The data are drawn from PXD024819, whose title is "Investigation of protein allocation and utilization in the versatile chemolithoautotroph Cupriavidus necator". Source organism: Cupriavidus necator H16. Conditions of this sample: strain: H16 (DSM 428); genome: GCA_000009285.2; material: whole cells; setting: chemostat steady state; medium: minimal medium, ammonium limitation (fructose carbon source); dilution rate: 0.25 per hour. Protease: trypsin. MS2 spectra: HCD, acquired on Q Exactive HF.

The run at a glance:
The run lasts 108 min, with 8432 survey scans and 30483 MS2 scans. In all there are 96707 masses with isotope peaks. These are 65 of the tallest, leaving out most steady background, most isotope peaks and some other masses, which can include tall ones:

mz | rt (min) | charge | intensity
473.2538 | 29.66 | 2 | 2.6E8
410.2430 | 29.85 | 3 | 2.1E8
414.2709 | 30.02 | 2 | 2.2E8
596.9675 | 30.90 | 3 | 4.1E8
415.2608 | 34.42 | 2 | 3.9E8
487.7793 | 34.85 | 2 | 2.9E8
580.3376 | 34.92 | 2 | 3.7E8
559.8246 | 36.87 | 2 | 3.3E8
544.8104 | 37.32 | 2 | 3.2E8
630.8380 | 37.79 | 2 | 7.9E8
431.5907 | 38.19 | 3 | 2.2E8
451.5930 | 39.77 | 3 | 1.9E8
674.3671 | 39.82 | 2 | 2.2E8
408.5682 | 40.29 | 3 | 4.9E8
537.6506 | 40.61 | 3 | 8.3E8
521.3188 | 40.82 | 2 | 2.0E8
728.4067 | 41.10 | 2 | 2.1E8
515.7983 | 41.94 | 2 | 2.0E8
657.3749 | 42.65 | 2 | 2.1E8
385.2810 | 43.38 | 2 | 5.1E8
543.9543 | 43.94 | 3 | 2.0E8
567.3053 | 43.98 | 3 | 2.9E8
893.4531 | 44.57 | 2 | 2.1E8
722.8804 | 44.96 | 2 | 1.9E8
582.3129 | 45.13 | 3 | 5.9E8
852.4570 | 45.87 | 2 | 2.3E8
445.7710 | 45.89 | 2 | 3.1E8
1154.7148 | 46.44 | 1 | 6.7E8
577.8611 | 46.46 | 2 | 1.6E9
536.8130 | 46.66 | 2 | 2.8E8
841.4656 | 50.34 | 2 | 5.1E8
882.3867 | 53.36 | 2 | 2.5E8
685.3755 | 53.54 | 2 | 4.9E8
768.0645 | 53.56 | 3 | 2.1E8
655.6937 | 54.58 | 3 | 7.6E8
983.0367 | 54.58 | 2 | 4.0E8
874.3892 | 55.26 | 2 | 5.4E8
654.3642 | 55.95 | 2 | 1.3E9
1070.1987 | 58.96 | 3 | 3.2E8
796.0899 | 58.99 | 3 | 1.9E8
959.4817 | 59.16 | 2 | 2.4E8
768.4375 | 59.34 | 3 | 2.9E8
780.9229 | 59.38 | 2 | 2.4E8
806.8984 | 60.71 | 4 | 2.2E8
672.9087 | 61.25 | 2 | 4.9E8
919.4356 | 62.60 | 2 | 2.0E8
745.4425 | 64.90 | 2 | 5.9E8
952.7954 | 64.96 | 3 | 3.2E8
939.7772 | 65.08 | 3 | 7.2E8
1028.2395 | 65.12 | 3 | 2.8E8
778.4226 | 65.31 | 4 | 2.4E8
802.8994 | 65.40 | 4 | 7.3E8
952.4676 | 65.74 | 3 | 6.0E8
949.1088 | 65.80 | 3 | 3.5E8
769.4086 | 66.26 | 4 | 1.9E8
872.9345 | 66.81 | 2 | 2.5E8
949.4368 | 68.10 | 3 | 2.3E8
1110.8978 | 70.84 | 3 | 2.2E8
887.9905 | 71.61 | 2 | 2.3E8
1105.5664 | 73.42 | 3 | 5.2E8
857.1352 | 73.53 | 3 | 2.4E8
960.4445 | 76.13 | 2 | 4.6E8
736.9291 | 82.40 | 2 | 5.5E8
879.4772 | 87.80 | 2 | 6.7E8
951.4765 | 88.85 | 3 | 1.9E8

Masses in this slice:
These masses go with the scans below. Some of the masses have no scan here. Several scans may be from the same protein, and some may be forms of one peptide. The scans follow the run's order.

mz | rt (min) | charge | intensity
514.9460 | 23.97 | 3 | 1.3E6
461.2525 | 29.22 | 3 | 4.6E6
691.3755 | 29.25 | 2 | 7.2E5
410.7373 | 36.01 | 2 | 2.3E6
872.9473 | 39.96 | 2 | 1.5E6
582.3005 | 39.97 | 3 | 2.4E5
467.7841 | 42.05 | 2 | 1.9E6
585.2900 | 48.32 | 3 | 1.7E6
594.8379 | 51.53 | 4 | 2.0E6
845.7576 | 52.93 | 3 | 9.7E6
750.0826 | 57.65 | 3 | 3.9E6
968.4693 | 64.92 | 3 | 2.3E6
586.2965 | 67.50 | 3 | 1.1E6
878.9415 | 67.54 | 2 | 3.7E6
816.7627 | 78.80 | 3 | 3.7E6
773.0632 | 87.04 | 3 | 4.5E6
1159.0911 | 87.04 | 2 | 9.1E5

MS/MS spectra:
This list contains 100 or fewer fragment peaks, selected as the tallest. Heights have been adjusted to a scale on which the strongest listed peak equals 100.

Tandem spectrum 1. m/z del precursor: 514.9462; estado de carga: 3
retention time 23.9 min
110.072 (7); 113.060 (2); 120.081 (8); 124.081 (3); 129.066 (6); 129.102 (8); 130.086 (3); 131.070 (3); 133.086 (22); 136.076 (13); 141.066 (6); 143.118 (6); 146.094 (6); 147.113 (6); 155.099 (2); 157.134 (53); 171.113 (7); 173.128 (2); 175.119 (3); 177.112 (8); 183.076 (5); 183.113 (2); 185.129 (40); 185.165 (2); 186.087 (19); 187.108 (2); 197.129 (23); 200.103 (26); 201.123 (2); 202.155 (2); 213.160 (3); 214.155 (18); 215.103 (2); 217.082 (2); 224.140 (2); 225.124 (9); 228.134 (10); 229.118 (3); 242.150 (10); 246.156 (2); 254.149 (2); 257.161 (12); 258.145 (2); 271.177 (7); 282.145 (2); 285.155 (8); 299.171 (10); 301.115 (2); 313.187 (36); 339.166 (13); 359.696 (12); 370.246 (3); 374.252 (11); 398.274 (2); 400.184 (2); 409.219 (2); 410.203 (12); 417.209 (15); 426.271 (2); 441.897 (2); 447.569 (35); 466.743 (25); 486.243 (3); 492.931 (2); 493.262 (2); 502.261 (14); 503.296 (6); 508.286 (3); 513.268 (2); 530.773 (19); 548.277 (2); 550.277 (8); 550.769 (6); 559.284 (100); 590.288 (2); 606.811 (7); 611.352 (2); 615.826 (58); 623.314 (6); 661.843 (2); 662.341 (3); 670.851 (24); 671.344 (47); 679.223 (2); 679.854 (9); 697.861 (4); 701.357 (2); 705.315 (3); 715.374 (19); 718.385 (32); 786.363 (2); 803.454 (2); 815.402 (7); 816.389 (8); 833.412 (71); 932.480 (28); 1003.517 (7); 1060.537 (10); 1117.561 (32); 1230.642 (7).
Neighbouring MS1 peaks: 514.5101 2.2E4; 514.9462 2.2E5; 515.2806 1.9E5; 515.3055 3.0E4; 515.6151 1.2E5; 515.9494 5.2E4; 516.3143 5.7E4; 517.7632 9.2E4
Fragment annotation: 147.11 y1 +K, 374.25 y3 +AR, 503.30 y4 +E, 718.39 y6 +TN, 359.70 y6 2+, 833.41 y7 +D, 417.21 y7 2+, 932.48 y8 +V, 466.74 y8 2+, 1003.52 y9 +A, 502.26 y9 2+, 1060.54 y10 +G, 530.77 y10 2+, 1117.56 y11 +G, 559.28 y11 2+, 1230.64 y12 +L, 615.83 y12 2+, 679.85 y13 2+ +Q, 715.37 y14 2+ +A, 185.13 b2 +LA, 313.19 b3 +Q, 426.27 b4 +L, 611.35 b7 +GGA, 129.10 y1-H2O, 130.09 y1-NH3, 701.36 y6-NH3, 815.40 y7-H2O, 816.39 y7-NH3, 493.26 y9-H2O 2+, 550.28 y11-H2O 2+, 550.77 y11-NH3 2+, 670.85 y13-H2O 2+, 671.34 y13-NH3 2+, 157.13 a2, 398.27 a4, 129.07 internal-GA, 143.12 internal-LG-CO, 171.11 internal-LG, 186.09 internal-GGA, 187.11 internal-VD-CO, 200.10 internal-AQ, 214.16 internal-QL-CO, 215.10 internal-VD, 217.08 internal-DT, 228.13 internal-LGG, 242.15 internal-QL, 285.16 internal-GGAV, 299.17 internal-QLG
Rank 1: LAQLGGAVDTNEARK (secure)
Source protein: Pilus assembly protein PilY (pilY1, Q0KEK2)

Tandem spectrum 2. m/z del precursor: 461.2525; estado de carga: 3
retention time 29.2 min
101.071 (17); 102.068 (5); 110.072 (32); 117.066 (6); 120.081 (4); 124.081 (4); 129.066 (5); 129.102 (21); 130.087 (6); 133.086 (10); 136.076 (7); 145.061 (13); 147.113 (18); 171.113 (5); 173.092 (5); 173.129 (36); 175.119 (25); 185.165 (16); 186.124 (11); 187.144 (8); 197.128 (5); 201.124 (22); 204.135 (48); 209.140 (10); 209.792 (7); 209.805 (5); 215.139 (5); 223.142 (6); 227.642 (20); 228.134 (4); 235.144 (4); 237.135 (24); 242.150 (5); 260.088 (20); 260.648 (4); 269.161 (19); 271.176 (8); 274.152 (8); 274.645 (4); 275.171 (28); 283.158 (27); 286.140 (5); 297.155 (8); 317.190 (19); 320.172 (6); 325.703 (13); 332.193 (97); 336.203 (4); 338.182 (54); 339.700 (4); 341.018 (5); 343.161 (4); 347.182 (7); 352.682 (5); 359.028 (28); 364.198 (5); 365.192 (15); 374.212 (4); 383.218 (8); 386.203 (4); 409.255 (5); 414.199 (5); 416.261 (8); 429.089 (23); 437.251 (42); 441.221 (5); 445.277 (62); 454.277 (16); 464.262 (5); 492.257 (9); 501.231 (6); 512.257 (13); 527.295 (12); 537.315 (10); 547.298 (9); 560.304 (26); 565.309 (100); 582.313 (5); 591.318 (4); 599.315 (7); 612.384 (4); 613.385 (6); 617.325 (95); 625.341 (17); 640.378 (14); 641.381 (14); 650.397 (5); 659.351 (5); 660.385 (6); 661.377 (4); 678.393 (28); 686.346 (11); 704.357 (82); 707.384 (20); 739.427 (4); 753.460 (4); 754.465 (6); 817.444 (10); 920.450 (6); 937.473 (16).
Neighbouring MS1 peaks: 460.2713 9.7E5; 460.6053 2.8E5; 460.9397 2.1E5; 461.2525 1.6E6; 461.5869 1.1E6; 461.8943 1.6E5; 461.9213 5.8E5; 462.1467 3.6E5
Fragment annotation: 147.11 y1 +K, 204.14 y2 +G, 275.17 y3 +A, 332.19 y4 +G, 445.28 y5 +L, 223.14 y5 2+, 560.30 y6 +D, 617.33 y7 +G, 704.36 y8 +S, 352.68 y8 2+, 817.44 y9 +L, 591.32 y12 2+ +HVQ, 201.12 b2 +TV, 338.18 b3 +H, 437.25 b4 +V, 565.31 b5 +Q, 283.16 b5 2+, 678.39 b6 +L, 339.70 b6 2+, 383.22 b7 2+ +S, 937.47 b9 +GD, 129.10 y1-H2O, 130.09 y1-NH3, 186.12 y2-H2O, 599.32 y7-H2O, 686.35 y8-H2O, 582.31 y12-H2O 2+, 320.17 b3-H2O, 547.30 b5-H2O, 274.15 b5-H2O 2+, 274.65 b5-NH3 2+, 660.39 b6-H2O, 374.21 b7-H2O 2+, 920.45 b9-NH3, 173.13 a2, 409.26 a4, 537.32 a5, 650.40 a6, 117.07 internal-SG-CO, 129.07 internal-GA, 145.06 internal-SG, 171.11 internal-LG, 209.14 internal-VH-CO, 228.13 internal-VQ, 237.14 internal-VH, 242.15 internal-QL, 260.09 internal-SGD, 286.14 internal-GDL, 336.20 internal-VHV, 343.16 internal-GDLG, 365.19 internal-HVQ, 386.20 internal-QLSG, 464.26 internal-VHVQ, 101.07 immonium Q, 110.07 immonium H
Rank 1: TVHVQLSGDLGAGK (secure)
Source protein: tRNA threonylcarbamoyladenosine biosynthesis protein TsaE (tsaE, Q0KE27)
Looks chimeric with: ERLQIILAHER (3+), giving 175.12 y1, 441.22 y3, 512.26 y4, 527.30 b4, 625.34 y5, 640.38 b5, 753.46 b6

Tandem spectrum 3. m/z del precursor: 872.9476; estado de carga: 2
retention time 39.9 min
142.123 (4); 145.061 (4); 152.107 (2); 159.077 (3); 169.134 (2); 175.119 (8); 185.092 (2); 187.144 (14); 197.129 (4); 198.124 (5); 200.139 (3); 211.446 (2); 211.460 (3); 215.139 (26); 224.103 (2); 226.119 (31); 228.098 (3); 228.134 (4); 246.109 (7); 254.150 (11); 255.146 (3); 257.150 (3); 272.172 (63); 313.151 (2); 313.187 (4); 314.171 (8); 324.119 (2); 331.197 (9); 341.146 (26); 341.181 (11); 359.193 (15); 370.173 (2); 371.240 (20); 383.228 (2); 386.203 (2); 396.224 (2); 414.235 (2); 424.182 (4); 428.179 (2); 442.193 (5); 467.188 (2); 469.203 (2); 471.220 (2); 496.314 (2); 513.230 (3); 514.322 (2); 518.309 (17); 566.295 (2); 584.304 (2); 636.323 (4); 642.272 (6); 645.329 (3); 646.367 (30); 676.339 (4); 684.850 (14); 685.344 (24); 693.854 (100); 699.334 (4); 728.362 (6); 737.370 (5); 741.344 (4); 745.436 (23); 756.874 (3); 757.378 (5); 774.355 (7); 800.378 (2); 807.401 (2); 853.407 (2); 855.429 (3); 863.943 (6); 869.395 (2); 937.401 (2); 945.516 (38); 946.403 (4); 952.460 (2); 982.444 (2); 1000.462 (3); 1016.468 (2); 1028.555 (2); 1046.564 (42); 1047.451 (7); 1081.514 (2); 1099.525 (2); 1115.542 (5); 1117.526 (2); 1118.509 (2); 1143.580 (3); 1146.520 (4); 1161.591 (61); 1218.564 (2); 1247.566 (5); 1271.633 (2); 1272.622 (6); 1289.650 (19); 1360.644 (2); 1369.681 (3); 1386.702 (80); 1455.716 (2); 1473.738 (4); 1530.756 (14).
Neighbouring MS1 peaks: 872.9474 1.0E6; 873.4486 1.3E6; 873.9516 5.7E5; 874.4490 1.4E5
Fragment annotation: 175.12 y1 +R, 272.17 y2 +P, 371.24 y3 +V, 518.31 y4 +F, 646.37 y5 +Q, 745.44 y6 +V, 945.52 y8 +AE, 1046.56 y9 +T, 1161.59 y10 +D, 1289.65 y11 +Q, 645.33 y11 2+, 1386.70 y12 +P, 693.85 y12 2+, 737.37 y13 2+ +S, 1530.76 y14 +G, 215.14 b2 +LT, 359.19 b4 +GS, 584.30 b6 +PQ, 699.33 b7 +D, 800.38 b8 +T, 1000.46 b10 +AE, 1099.53 b11 +V, 255.15 y2-NH3, 1028.56 y9-H2O, 1143.58 y10-H2O, 1271.63 y11-H2O, 1272.62 y11-NH3, 636.32 y11-H2O 2+, 1369.68 y12-NH3, 684.85 y12-H2O 2+, 685.34 y12-NH3 2+, 728.36 y13-H2O 2+, 756.87 y14-H2O 2+, 807.40 y15-H2O 2+, 197.13 b2-H2O, 254.15 b3-H2O, 341.18 b4-H2O, 566.30 b6-H2O, 853.41 b9-H2O, 982.44 b10-H2O, 1081.51 b11-H2O, 1455.72 b14-H2O, 187.14 a2, 331.20 a4, 863.94 p-H2O 2+, 145.06 internal-GS, 159.08 internal-TG, 185.09 internal-SP, 198.12 internal-PQ-CO, 200.14 internal-VQ-CO, 226.12 internal-PQ, 228.10 internal-TGS-H2O, 228.13 internal-VQ, 246.11 internal-TGS, 313.15 internal-SPQ, 341.15 internal-PQD, 370.17 internal-GSPQ, 428.18 internal-SPQD, 442.19 internal-PQDT, 513.23 internal-PQDTA, 642.27 internal-PQDTAE, 757.38 y14-H2O 2+ isotope
Rank 1: LTGSPQDTAEVQFVPR (secure)
Source protein: Pilus assembly protein PilY (pilY1, Q0KEK2)

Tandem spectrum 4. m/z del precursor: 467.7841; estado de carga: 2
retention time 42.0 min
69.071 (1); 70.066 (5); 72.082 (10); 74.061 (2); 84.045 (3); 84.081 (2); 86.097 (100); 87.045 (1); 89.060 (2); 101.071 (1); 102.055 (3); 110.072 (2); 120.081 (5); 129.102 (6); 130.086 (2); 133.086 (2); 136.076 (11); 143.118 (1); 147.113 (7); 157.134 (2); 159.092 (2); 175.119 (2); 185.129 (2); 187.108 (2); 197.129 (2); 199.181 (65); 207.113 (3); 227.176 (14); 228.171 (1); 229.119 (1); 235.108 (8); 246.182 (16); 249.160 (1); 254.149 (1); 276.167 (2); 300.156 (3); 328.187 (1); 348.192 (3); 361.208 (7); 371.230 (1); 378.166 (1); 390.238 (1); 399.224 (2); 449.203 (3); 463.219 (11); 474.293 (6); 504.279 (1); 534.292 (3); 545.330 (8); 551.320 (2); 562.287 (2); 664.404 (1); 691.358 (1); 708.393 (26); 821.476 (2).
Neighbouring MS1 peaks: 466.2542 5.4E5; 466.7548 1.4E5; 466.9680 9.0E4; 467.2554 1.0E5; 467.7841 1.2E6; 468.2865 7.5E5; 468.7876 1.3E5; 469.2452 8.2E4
Fragment annotation: 147.11 y1 +K, 246.18 y2 +V, 361.21 y3 +D, 474.29 y4 +L, 545.33 y5 +A, 708.39 y6 +Y, 821.48 y7 +I, 227.18 b2 +LI, 390.24 b3 +Y, 129.10 y1-H2O, 130.09 y1-NH3, 228.17 y2-H2O, 199.18 a2, 157.13 internal-AL-CO, 185.13 internal-AL, 207.11 internal-YA-CO, 229.12 internal-LD, 235.11 internal-YA, 300.16 internal-ALD, 328.19 internal-LDV, 348.19 internal-IYA, 399.22 internal-ALDV, 463.22 internal-YALD, 72.08 immonium V, 84.08 immonium K-NH3, 86.10 immonium L/I, 136.08 immonium Y
Rank 1: LIYALDVK (secure)
Source protein: Pilus assembly protein PilY (pilY1, Q0KEK2)

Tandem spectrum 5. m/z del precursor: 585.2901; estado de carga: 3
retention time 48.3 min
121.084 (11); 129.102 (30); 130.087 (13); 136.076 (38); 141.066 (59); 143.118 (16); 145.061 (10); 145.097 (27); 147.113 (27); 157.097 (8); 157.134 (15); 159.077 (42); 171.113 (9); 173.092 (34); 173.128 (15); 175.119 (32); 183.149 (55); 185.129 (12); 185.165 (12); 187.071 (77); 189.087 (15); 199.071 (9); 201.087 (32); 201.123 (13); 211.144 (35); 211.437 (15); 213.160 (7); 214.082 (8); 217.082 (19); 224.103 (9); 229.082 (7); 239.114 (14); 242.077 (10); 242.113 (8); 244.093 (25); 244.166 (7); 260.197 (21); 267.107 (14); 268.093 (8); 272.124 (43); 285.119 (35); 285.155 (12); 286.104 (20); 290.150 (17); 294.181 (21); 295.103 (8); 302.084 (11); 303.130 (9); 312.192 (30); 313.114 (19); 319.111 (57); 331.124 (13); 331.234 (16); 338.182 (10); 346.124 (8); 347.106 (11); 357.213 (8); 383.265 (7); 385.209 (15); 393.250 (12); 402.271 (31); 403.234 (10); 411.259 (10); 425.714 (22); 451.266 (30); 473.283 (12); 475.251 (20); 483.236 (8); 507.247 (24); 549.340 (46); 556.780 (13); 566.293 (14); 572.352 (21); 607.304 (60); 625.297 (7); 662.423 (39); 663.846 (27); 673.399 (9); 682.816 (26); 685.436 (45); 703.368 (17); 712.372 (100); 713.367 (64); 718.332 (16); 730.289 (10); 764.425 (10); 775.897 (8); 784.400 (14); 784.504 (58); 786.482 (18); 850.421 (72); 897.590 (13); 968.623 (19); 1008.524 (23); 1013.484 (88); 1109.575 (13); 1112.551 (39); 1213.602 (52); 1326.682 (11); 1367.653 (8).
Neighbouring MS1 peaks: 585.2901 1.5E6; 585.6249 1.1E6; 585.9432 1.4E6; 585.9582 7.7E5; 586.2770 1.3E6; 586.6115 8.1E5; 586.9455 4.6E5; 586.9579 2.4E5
Fragment annotation: 175.12 y1 +R, 338.18 y2 +Y, 451.27 y3 +L, 566.29 y4 +D, 713.37 y5 +F, 850.42 y6 +H, 425.71 y6 2+, 1013.48 y7 +Y, 507.25 y7 2+, 1112.55 y8 +V, 556.78 y8 2+, 1213.60 y9 +T, 607.30 y9 2+, 1326.68 y10 +L, 663.85 y10 2+, 712.37 y11 2+ +P, 784.40 y13 2+ +GS, 187.07 b2 +AD, 244.09 b3 +G, 331.12 b4 +S, 703.37 y11-H2O 2+, 313.11 b4-H2O, 159.08 a2, 303.13 a4, 224.10 internal-GSP-H2O, 242.11 internal-GSP, 294.18 internal-PLT-H2O, 312.19 internal-PLT, 411.26 internal-PLTV, 136.08 immonium Y
Rank 1: ADGSPLTVYHFDLYR (secure)
Source protein: tRNA threonylcarbamoyladenosine biosynthesis protein TsaE (tsaE, Q0KE27)

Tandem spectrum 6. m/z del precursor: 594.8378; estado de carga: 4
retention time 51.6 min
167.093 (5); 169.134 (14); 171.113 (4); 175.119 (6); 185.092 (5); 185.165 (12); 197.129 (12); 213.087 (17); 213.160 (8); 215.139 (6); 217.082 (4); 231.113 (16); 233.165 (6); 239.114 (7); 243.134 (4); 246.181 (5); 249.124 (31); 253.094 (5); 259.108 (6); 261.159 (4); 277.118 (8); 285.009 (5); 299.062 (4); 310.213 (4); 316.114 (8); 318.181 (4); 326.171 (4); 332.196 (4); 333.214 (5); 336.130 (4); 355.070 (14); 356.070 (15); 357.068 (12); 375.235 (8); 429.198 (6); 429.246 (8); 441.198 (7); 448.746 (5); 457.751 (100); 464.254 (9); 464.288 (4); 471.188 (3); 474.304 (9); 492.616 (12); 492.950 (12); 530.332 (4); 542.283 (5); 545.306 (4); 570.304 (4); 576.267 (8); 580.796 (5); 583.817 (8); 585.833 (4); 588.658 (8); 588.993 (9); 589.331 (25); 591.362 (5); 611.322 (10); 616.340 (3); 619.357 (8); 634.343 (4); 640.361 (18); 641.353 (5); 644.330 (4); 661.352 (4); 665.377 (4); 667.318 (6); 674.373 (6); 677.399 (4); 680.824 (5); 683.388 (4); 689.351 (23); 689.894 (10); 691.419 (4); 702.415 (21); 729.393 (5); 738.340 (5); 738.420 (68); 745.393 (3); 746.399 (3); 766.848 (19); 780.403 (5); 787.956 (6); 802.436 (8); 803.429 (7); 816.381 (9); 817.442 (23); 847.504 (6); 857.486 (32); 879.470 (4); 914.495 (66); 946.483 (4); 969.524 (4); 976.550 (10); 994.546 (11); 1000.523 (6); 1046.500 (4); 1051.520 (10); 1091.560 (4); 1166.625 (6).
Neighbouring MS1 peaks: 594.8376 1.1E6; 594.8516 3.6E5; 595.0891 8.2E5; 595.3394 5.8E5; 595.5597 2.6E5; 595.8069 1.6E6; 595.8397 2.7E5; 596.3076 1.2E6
Fragment annotation: 857.49 y7, 429.25 y7 2+, 994.55 y8 +H, 1166.63 y10 +TA, 583.82 y10 2+, 640.36 y11 2+ +L, 689.89 y12 2+ +V, 738.42 y13 2+ +P, 492.62 y13 3+, 787.96 y14 2+ +V, 261.16 b2 +FL, 576.27 b5 +DEA, 689.35 b6 +L, 802.44 b7 +I, 233.17 a2, 661.35 a6, 310.21 internal-IVP, 316.11 internal-DEA, 429.20 internal-LDEA, 619.36 internal-PVLTAH, 492.95 y13 3+ isotope
Rank 1: FLDEALIVPVLTAHPTEVQRK (secure)
Source protein: Phosphoenolpyruvate carboxylase (ppc, Q0K7M4)
Looks chimeric with: EFPDLDVSLR (2+), giving 175.12 y1, 277.12 b2, 375.24 y3, 474.30 y4, 589.33 y5, 702.42 y6, 816.38 b7, 817.44 y7, 914.50 y8

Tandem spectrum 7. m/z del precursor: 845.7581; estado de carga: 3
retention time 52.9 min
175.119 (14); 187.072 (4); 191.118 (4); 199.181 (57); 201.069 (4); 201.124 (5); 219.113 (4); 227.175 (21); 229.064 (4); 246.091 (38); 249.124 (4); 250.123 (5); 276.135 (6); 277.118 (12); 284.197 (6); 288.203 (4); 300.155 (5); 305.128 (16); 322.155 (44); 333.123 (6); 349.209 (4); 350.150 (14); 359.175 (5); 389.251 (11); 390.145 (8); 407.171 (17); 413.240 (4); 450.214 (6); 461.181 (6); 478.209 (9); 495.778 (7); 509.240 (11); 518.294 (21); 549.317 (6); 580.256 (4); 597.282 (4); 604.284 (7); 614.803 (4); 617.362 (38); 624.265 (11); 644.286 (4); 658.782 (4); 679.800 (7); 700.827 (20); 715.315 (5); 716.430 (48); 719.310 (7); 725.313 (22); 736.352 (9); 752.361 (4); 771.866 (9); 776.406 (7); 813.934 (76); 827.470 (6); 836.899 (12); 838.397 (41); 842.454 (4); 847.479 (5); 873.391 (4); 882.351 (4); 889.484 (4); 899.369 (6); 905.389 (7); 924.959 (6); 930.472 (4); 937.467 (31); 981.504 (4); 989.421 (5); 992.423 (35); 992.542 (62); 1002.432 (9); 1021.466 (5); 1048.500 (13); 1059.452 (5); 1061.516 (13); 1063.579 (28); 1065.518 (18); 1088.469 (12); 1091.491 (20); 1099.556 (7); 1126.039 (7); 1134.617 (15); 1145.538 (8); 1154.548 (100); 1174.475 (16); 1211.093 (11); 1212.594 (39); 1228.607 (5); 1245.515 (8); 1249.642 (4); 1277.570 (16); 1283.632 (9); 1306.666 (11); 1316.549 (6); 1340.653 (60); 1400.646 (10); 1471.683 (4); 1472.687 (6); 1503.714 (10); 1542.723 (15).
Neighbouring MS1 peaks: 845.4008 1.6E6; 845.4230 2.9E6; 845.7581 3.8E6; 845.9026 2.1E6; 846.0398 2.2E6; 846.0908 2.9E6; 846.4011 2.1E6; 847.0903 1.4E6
Fragment annotation: 175.12 y1 +R, 288.20 y2 +I, 389.25 y3 +T, 518.29 y4 +E, 617.36 y5 +V, 716.43 y6 +V, 992.54 y8 +FE, 1063.58 y9 +A, 1134.62 y10 +A, 1249.64 y11 +D, 1306.67 y12 +G, 924.96 y16 2+, 981.50 y17 2+ +L, 1061.52 y18 2+ +C[Carbamidomethyl], 1126.04 y19 2+ +E, 1154.55 y20 2+ +G, 1211.09 y21 2+ +L, 227.18 b2 +LL, 284.20 b3 +G, 413.24 b4 +E, 842.45 b7 +C[Carbamidomethyl]LR, 1099.56 b9 +EQ, 1228.61 b10 +E, 614.80 b10 2+, 1400.65 b12 +GD, 700.83 b12 2+, 1471.68 b13 +A, 736.35 b13 2+, 1542.72 b14 +A, 771.87 b14 2+, 827.47 y7-H2O, 838.40 y15-NH3 2+, 1145.54 y20-H2O 2+, 199.18 a2, 187.07 internal-GE, 191.12 internal-AF-CO, 219.11 internal-AF, 249.12 internal-FE-CO, 277.12 internal-FE, 300.16 internal-LGE, 1472.69 b13 isotope
Rank 1: LLGEC[Carbamidomethyl]LREQEGDAAFEVVETIR picked at isotope +1 (secure)
Source protein: Phosphoenolpyruvate carboxylase (ppc, Q0K7M4)

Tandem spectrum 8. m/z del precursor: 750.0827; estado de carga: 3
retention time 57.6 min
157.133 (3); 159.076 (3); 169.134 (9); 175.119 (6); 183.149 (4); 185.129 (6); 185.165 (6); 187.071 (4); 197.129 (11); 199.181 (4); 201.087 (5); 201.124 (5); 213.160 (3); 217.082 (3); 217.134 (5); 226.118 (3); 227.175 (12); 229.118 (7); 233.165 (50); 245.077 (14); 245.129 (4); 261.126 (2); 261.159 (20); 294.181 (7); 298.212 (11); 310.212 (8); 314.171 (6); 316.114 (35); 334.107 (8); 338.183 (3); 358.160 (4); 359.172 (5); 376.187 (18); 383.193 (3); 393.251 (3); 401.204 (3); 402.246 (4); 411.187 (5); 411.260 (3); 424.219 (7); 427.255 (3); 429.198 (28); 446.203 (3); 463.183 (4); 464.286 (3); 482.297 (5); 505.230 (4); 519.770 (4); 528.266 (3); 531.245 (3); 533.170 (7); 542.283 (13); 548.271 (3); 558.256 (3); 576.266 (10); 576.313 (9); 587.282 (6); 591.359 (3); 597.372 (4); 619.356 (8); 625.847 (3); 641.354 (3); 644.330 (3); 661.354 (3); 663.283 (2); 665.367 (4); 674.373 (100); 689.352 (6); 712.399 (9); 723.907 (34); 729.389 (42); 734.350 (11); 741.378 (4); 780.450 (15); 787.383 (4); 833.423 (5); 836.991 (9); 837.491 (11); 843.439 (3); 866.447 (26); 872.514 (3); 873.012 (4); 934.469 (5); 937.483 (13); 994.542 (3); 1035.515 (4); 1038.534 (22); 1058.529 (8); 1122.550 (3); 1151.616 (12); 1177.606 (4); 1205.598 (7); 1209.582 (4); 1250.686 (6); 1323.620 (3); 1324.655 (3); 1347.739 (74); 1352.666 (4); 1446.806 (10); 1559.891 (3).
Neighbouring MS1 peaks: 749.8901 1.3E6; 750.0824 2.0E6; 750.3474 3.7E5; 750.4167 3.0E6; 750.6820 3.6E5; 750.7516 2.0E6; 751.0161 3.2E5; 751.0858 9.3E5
Relative to scan 6, this peptide measures about 128.10 Da lighter. The peaks in common include scan 6's b2, b5 and b6. Shifted by that mass, divided by the ion's charge: scan 6's y7 to 729.39 (y6 here), y8 to 866.45 (y7 here), y10 to 1038.53 (y9 here), y10 2+ to 519.77 (y9 2+ here), y11 2+ to 576.31 (y10 2+ here).
Fragment annotation: 175.12 y1 +R, 402.25 y3 +VQ, 729.39 y6 +PTE, 866.45 y7 +H, 937.48 y8 +A, 1038.53 y9 +T, 519.77 y9 2+, 1151.62 y10 +L, 576.31 y10 2+, 1250.69 y11 +V, 625.85 y11 2+, 1347.74 y12 +P, 674.37 y12 2+, 1446.81 y13 +V, 723.91 y13 2+, 1559.89 y14 +I, 780.45 y14 2+, 836.99 y15 2+ +L, 872.51 y16 2+ +A, 994.54 y18 2+ +DE, 261.16 b2 +FL, 376.19 b3 +D, 505.23 b4 +E, 576.27 b5 +A, 689.35 b6 +L, 665.37 y12-H2O 2+, 558.26 b5-H2O, 233.17 a2, 548.27 a5, 661.35 a6, 157.13 internal-AL-CO, 169.13 internal-VP-CO, 185.13 internal-AL, 185.17 internal-IV-CO, 197.13 internal-VP, 199.18 internal-LI-CO, 201.09 internal-EA, 201.12 internal-LD-CO, 213.16 internal-IV, 217.08 internal-DE-CO, 227.18 internal-LI, 229.12 internal-LD, 245.08 internal-DE, 298.21 internal-ALI, 310.21 internal-IVP, 314.17 internal-EAL, 316.11 internal-DEA, 358.16 internal-LDE, 411.26 internal-PVLT, 427.26 internal-EALI, 429.20 internal-LDEA, 482.30 internal-PVLTA, 619.36 internal-PVLTAH, 837.49 y15 2+ isotope, 873.01 y16 2+ isotope
Rank 1: FLDEALIVPVLTAHPTEVQR (secure)
Source protein: Phosphoenolpyruvate carboxylase (ppc, Q0K7M4)
Looks chimeric with: GEM[Oxidation]LSFPFNSSTTVFYYNK (3+), giving 187.07 b2, 334.11 b3, 424.22 y3, 587.28 y4, 734.35 y5, 833.42 y6, 934.47 y7, 1035.52 y8, 1122.55 y9, 1209.58 y10, 1323.62 y11

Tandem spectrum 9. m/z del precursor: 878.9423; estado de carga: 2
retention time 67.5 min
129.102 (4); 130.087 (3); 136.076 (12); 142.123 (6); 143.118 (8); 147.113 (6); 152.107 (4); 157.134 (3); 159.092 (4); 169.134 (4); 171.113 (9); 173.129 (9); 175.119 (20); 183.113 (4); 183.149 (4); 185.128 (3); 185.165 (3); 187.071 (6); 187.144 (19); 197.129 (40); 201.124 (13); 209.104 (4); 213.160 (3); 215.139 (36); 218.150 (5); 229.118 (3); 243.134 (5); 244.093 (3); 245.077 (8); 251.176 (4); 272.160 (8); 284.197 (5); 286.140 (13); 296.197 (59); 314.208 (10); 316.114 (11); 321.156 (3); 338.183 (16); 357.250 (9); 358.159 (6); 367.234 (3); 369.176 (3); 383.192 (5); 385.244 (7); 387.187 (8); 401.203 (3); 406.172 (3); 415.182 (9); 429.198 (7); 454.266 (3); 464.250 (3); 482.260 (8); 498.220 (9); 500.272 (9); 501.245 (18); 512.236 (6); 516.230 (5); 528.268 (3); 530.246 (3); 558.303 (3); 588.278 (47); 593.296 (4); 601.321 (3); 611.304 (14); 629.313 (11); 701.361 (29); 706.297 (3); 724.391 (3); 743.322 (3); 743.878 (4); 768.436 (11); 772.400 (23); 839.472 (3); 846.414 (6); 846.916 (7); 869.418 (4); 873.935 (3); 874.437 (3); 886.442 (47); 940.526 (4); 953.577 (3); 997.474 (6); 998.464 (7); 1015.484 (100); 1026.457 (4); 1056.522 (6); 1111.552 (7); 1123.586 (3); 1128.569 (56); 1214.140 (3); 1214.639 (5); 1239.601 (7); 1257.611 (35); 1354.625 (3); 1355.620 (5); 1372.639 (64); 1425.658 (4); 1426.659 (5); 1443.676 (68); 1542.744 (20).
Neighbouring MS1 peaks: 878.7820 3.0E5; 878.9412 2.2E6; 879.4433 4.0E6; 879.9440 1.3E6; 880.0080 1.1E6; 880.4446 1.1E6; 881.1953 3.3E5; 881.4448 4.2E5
Fragment annotation: 175.12 y1 +R, 338.18 y2 +Y, 501.25 y3 +Y, 588.28 y4 +S, 701.36 y5 +L, 772.40 y6 +A, 886.44 y7 +N, 1015.48 y8 +E, 1128.57 y9 +I, 1257.61 y10 +E, 1372.64 y11 +D, 1443.68 y12 +A, 1542.74 y13 +V, 215.14 b2 +LT, 314.21 b3 +V, 385.24 b4 +A, 500.27 b5 +D, 629.31 b6 +E, 1056.52 b10, 321.16 y2-NH3, 869.42 y7-NH3, 997.47 y8-H2O, 998.46 y8-NH3, 1111.55 y9-NH3, 1354.63 y11-H2O, 1355.62 y11-NH3, 1425.66 y12-H2O, 1426.66 y12-NH3, 197.13 b2-H2O, 296.20 b3-H2O, 367.23 b4-H2O, 482.26 b5-H2O, 611.30 b6-H2O, 724.39 b7-H2O, 1239.60 b12-NH3, 187.14 a2, 357.25 a4, 601.32 a6, 143.12 internal-VA-CO, 157.13 internal-AL-CO, 171.11 internal-VA, 173.13 internal-TV-CO, 183.11 internal-TV-H2O, 185.13 internal-AL, 187.07 internal-AD, 201.12 internal-TV, 243.13 internal-EI, 244.09 internal-EN, 245.08 internal-DE, 272.16 internal-TVA, 286.14 internal-VAD, 316.11 internal-ADE, 358.16 internal-DEI, 387.19 internal-TVAD, 415.18 internal-VADE, 429.20 internal-ADEI, 136.08 immonium Y
Rank 1: LTVADEIENALSYYR (secure)
Source protein: Phosphoenolpyruvate carboxylase (ppc, Q0K7M4)

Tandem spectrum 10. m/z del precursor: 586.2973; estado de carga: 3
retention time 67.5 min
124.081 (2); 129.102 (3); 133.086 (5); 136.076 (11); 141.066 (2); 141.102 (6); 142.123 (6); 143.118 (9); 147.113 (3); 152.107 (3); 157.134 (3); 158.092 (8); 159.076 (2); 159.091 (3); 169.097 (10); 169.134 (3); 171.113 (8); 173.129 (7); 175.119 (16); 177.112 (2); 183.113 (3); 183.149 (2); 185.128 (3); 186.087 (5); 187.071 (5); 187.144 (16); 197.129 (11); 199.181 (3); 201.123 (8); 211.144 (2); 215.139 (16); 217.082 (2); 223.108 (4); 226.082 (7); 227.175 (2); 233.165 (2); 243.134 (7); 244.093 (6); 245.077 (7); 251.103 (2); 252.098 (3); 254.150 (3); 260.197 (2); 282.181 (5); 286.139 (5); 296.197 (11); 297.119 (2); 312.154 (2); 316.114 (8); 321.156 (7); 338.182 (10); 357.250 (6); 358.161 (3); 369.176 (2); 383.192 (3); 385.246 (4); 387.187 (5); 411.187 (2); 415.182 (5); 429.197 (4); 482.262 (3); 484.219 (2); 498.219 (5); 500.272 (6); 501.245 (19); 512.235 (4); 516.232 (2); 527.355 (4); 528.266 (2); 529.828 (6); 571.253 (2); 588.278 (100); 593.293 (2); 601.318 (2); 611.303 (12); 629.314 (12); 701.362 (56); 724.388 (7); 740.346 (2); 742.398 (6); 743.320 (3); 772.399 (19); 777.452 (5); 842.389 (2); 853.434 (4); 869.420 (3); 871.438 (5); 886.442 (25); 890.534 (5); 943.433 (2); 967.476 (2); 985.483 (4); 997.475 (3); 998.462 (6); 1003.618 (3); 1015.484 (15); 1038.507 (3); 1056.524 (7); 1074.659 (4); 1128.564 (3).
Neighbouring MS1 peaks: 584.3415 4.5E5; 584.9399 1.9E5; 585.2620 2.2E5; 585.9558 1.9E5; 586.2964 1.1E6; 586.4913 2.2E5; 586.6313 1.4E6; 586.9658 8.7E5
Same neutral mass as scan 9, in a different charge state and at about the same time. The peaks in common include that scan's y2, y3, y4, y5, y6, y7, y8 and y9.
Fragment annotation: 175.12 y1 +R, 338.18 y2 +Y, 501.25 y3 +Y, 588.28 y4 +S, 701.36 y5 +L, 772.40 y6 +A, 886.44 y7 +N, 1015.48 y8 +E, 1128.56 y9 +I, 215.14 b2 +LT, 385.25 b4 +VA, 500.27 b5 +D, 629.31 b6 +E, 742.40 b7 +I, 871.44 b8 +E, 985.48 b9 +N, 1056.52 b10 +A, 158.09 y1-NH3, 321.16 y2-NH3, 484.22 y3-NH3, 571.25 y4-NH3, 869.42 y7-NH3, 997.48 y8-H2O, 998.46 y8-NH3, 197.13 b2-H2O, 296.20 b3-H2O, 482.26 b5-H2O, 611.30 b6-H2O, 724.39 b7-H2O, 853.43 b8-H2O, 967.48 b9-H2O, 1038.51 b10-H2O, 187.14 a2, 357.25 a4, 601.32 a6, 143.12 internal-VA-CO, 157.13 internal-AL-CO, 159.08 internal-AD-CO, 171.11 internal-VA, 173.13 internal-TV-CO, 183.11 internal-TV-H2O, 185.13 internal-AL, 186.09 internal-NA, 187.07 internal-AD, 201.12 internal-TV, 217.08 internal-DE-CO, 223.11 internal-SY-CO, 226.08 internal-EN-H2O, 243.13 internal-EI, 244.09 internal-EN, 245.08 internal-DE, 251.10 internal-SY, 286.14 internal-VAD, 316.11 internal-ADE, 358.16 internal-DEI, 387.19 internal-TVAD, 415.18 internal-VADE, 429.20 internal-ADEI, 136.08 immonium Y
Rank 1: LTVADEIENALSYYR (secure)
Source protein: Phosphoenolpyruvate carboxylase (ppc, Q0K7M4)

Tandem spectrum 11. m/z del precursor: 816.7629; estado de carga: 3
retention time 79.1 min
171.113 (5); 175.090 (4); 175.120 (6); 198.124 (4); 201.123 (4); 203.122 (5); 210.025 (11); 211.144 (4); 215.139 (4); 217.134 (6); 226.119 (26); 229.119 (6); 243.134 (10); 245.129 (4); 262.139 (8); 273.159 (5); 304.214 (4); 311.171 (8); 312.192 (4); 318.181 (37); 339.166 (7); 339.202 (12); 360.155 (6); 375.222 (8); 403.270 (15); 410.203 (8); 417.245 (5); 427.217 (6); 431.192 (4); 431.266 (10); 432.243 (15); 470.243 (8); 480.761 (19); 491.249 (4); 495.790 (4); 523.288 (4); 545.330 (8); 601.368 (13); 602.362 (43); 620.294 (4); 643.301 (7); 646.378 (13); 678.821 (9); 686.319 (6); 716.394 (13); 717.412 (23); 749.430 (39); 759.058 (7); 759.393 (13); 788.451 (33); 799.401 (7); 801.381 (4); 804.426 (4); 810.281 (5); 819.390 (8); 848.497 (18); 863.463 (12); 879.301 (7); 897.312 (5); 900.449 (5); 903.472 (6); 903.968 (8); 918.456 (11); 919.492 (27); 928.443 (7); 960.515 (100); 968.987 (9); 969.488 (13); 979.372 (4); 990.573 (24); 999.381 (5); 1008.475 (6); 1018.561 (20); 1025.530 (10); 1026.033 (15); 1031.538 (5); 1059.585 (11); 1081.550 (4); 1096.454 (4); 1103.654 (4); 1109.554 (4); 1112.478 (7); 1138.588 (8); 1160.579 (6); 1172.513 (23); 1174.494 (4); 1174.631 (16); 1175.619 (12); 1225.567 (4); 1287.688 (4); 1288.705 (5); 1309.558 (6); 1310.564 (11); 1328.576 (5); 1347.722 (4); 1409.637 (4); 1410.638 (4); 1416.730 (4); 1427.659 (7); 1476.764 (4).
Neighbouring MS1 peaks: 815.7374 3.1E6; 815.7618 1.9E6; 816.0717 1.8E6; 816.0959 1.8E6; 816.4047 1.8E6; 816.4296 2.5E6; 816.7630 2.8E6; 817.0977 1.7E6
Fragment annotation: 602.36 y5, 749.43 y6 +F, 375.22 y6 2+, 848.50 y7 +V, 990.57 y9 +AA, 495.79 y9 2+, 1103.65 y10 +I, 1347.72 y12 +ED, 1476.76 y13 +E, 903.47 y16 2+ +SEL, 968.99 y17 2+ +M, 1025.53 y18 2+ +L, 759.06 y20 3+ +PQ, 171.11 b2 +GI, 759.39 y20 3+ isotope, 903.97 y16 2+ isotope, 969.49 y17 2+ isotope, 1026.03 y18 2+ isotope
Rank 1: GIPQLMSELEEDIAAVFPTTRK picked at isotope +3 (secure)
Source protein: Phosphoenolpyruvate carboxylase (ppc, Q0K7M4)
Looks chimeric with: EAGVAIDYVLEIDVPFDAIIER (3+), giving 175.12 y1, 417.25 y3, 601.37 y5, 716.39 y6, 819.39 b8, 863.46 y7, 918.46 b9, 960.52 y8, 1031.54 b10, 1059.59 y9, 1160.58 b11, 1287.69 y11, 1416.73 y12

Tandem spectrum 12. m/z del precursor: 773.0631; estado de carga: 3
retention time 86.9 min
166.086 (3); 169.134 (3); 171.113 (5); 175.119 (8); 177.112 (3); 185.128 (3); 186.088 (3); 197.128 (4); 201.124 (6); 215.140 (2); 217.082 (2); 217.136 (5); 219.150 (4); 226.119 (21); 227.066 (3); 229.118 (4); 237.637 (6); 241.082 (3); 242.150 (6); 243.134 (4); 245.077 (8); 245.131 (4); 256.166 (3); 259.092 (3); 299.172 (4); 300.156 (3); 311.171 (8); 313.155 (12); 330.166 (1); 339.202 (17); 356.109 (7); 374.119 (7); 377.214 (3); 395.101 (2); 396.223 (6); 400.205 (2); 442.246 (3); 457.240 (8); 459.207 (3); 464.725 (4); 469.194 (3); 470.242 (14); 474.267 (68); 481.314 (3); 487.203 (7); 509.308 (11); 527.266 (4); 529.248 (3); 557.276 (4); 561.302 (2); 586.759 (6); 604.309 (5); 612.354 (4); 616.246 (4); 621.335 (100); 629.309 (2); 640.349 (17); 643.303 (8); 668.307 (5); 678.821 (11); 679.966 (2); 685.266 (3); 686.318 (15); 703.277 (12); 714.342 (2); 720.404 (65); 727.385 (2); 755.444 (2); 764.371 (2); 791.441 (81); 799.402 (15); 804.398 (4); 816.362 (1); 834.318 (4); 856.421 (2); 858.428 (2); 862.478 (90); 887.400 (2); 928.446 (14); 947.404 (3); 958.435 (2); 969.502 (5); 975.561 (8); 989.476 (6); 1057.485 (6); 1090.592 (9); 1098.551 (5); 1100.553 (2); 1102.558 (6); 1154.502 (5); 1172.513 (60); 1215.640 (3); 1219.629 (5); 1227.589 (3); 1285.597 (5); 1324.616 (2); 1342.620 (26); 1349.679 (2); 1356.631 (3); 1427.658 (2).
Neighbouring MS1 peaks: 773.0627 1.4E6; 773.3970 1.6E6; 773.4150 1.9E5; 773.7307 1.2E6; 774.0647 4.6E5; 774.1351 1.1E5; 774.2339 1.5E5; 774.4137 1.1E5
Fragment annotation: 175.12 y1 +R, 377.21 y3 +TT, 474.27 y4 +P, 237.64 y4 2+, 621.34 y5 +F, 311.17 y5 2+, 720.40 y6 +V, 791.44 y7 +A, 862.48 y8 +A, 975.56 y9 +I, 1090.59 y10 +D, 1219.63 y11 +E, 171.11 b2 +GI, 396.22 b4 +PQ, 509.31 b5 +L, 640.35 b6 +M, 727.39 b7 +S, 856.42 b8 +E, 969.50 b9 +L, 1098.55 b10 +E, 1227.59 b11 +E, 1342.62 b12 +D, 457.24 y4-NH3, 604.31 y5-NH3, 1324.62 b12-H2O, 481.31 a5, 612.35 a6, 185.13 internal-IA, 201.12 internal-DI-CO, 215.14 internal-EL-CO, 217.08 internal-SE, 217.14 internal-LM-CO, 226.12 internal-PQ, 227.07 internal-ED-H2O, 229.12 internal-DI, 241.08 internal-EE-H2O, 242.15 internal-QL, 243.13 internal-EL, 245.08 internal-ED, 245.13 internal-LM, 256.17 internal-IAA, 259.09 internal-EE, 300.16 internal-DIA, 330.17 internal-SEL, 339.20 internal-IPQ, 356.11 internal-EED-H2O, 374.12 internal-EED, 459.21 internal-SELE, 470.24 internal-PQLM, 487.20 internal-LEED, 557.28 internal-PQLMS, 686.32 internal-PQLMSE
Rank 1: GIPQLMSELEEDIAAVFPTTR (secure)
Source protein: Phosphoenolpyruvate carboxylase (ppc, Q0K7M4)

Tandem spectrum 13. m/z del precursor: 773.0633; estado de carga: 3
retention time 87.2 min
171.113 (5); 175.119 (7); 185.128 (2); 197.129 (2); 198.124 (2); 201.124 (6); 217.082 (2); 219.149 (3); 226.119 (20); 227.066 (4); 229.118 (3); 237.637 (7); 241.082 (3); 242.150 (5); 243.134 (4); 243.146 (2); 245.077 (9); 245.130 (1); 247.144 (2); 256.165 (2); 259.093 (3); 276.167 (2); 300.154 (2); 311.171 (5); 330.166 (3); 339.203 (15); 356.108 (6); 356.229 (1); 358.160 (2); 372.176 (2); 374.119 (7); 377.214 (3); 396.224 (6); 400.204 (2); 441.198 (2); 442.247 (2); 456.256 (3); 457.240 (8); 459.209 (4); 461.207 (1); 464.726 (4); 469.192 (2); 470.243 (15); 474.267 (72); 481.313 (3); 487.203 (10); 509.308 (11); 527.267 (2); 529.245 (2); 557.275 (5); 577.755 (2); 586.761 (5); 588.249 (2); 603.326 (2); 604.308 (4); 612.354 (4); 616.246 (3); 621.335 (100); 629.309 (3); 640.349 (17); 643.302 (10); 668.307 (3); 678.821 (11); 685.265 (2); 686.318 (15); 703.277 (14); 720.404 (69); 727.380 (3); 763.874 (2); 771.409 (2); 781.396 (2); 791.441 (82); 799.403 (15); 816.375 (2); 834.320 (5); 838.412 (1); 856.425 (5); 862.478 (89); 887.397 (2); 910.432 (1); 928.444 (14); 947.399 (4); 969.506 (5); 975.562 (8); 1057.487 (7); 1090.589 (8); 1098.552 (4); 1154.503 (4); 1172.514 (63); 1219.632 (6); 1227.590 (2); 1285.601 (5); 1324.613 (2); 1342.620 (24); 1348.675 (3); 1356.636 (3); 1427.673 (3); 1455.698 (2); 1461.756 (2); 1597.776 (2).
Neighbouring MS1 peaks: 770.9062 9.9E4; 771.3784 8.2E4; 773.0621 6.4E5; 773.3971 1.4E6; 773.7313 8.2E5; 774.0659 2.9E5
Same precursor as scan 12 and at about the same time. Shared peaks include that scan's y5, y5 2+, y6, y7, y8, y9, y10 and y11.
Fragment annotation: 175.12 y1 +R, 276.17 y2 +T, 377.21 y3 +T, 474.27 y4 +P, 237.64 y4 2+, 621.34 y5 +F, 311.17 y5 2+, 720.40 y6 +V, 791.44 y7 +A, 862.48 y8 +A, 975.56 y9 +I, 1090.59 y10 +D, 1219.63 y11 +E, 1348.68 y12 +E, 1461.76 y13 +L, 171.11 b2 +GI, 396.22 b4 +PQ, 509.31 b5 +L, 640.35 b6 +M, 727.38 b7 +S, 856.43 b8 +E, 969.51 b9 +L, 1098.55 b10 +E, 1227.59 b11 +E, 1342.62 b12 +D, 1455.70 b13 +I, 1597.78 b15 +AA, 456.26 y4-H2O, 457.24 y4-NH3, 603.33 y5-H2O, 604.31 y5-NH3, 838.41 b8-H2O, 1324.61 b12-H2O, 481.31 a5, 612.35 a6, 185.13 internal-IA, 198.12 internal-PQ-CO, 201.12 internal-DI-CO, 217.08 internal-SE, 219.15 internal-VF-CO, 226.12 internal-PQ, 227.07 internal-ED-H2O, 229.12 internal-DI, 241.08 internal-EE-H2O, 242.15 internal-QL, 243.13 internal-EL, 245.08 internal-ED, 245.13 internal-LM, 247.14 internal-VF, 256.17 internal-IAA, 259.09 internal-EE, 300.15 internal-DIA, 330.17 internal-SEL, 339.20 internal-IPQ, 356.11 internal-EED-H2O, 358.16 internal-EDI, 372.18 internal-ELE, 374.12 internal-EED, 459.21 internal-SELE, 461.21 internal-LMSE, 470.24 internal-PQLM, 487.20 internal-LEED, 557.28 internal-PQLMS, 686.32 internal-PQLMSE
Rank 1: GIPQLMSELEEDIAAVFPTTR (secure)
Source protein: Phosphoenolpyruvate carboxylase (ppc, Q0K7M4)

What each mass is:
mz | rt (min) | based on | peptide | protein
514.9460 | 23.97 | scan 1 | LAQLGGAVDTNEARK | pilY1
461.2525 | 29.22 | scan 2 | TVHVQLSGDLGAGK | tsaE
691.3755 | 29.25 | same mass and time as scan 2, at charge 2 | TVHVQLSGDLGAGK | tsaE
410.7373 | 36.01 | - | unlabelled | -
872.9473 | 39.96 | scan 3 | LTGSPQDTAEVQFVPR | pilY1
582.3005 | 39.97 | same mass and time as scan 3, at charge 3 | LTGSPQDTAEVQFVPR | pilY1
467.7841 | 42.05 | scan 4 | LIYALDVK | pilY1
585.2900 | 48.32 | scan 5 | ADGSPLTVYHFDLYR | tsaE
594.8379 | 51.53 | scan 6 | FLDEALIVPVLTAHPTEVQRK | ppc
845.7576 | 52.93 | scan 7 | LLGEC[Carbamidomethyl]LREQEGDAAFEVVETIR picked at isotope +1 | ppc
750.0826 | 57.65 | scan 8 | FLDEALIVPVLTAHPTEVQR | ppc
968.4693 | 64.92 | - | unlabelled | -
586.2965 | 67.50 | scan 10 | LTVADEIENALSYYR | ppc
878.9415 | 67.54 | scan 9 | LTVADEIENALSYYR | ppc
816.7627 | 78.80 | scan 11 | GIPQLMSELEEDIAAVFPTTRK picked at isotope +3 | ppc
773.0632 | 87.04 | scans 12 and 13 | GIPQLMSELEEDIAAVFPTTR | ppc
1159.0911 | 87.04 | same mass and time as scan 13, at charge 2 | GIPQLMSELEEDIAAVFPTTR | ppc

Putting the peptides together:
- Scans 1, 3 and 4: 3 peptides of Pilus assembly protein PilY (pilY1, Q0KEK2). These scans cover residues 647-662, 696-703 and 855-869 of its 1090 residues.
- Scans 2 and 5: 2 peptides of tRNA threonylcarbamoyladenosine biosynthesis protein TsaE (tsaE, Q0KE27). These scans cover residues 35-48 and 81-95 of its 170 residues.
- Scans 6, 7, 8, 9, 10, 11, 12 and 13: 6 peptides of Phosphoenolpyruvate carboxylase (ppc, Q0K7M4). These scans cover residues 90-111, 202-222, 272-286 and 292-313 of its 1012 residues.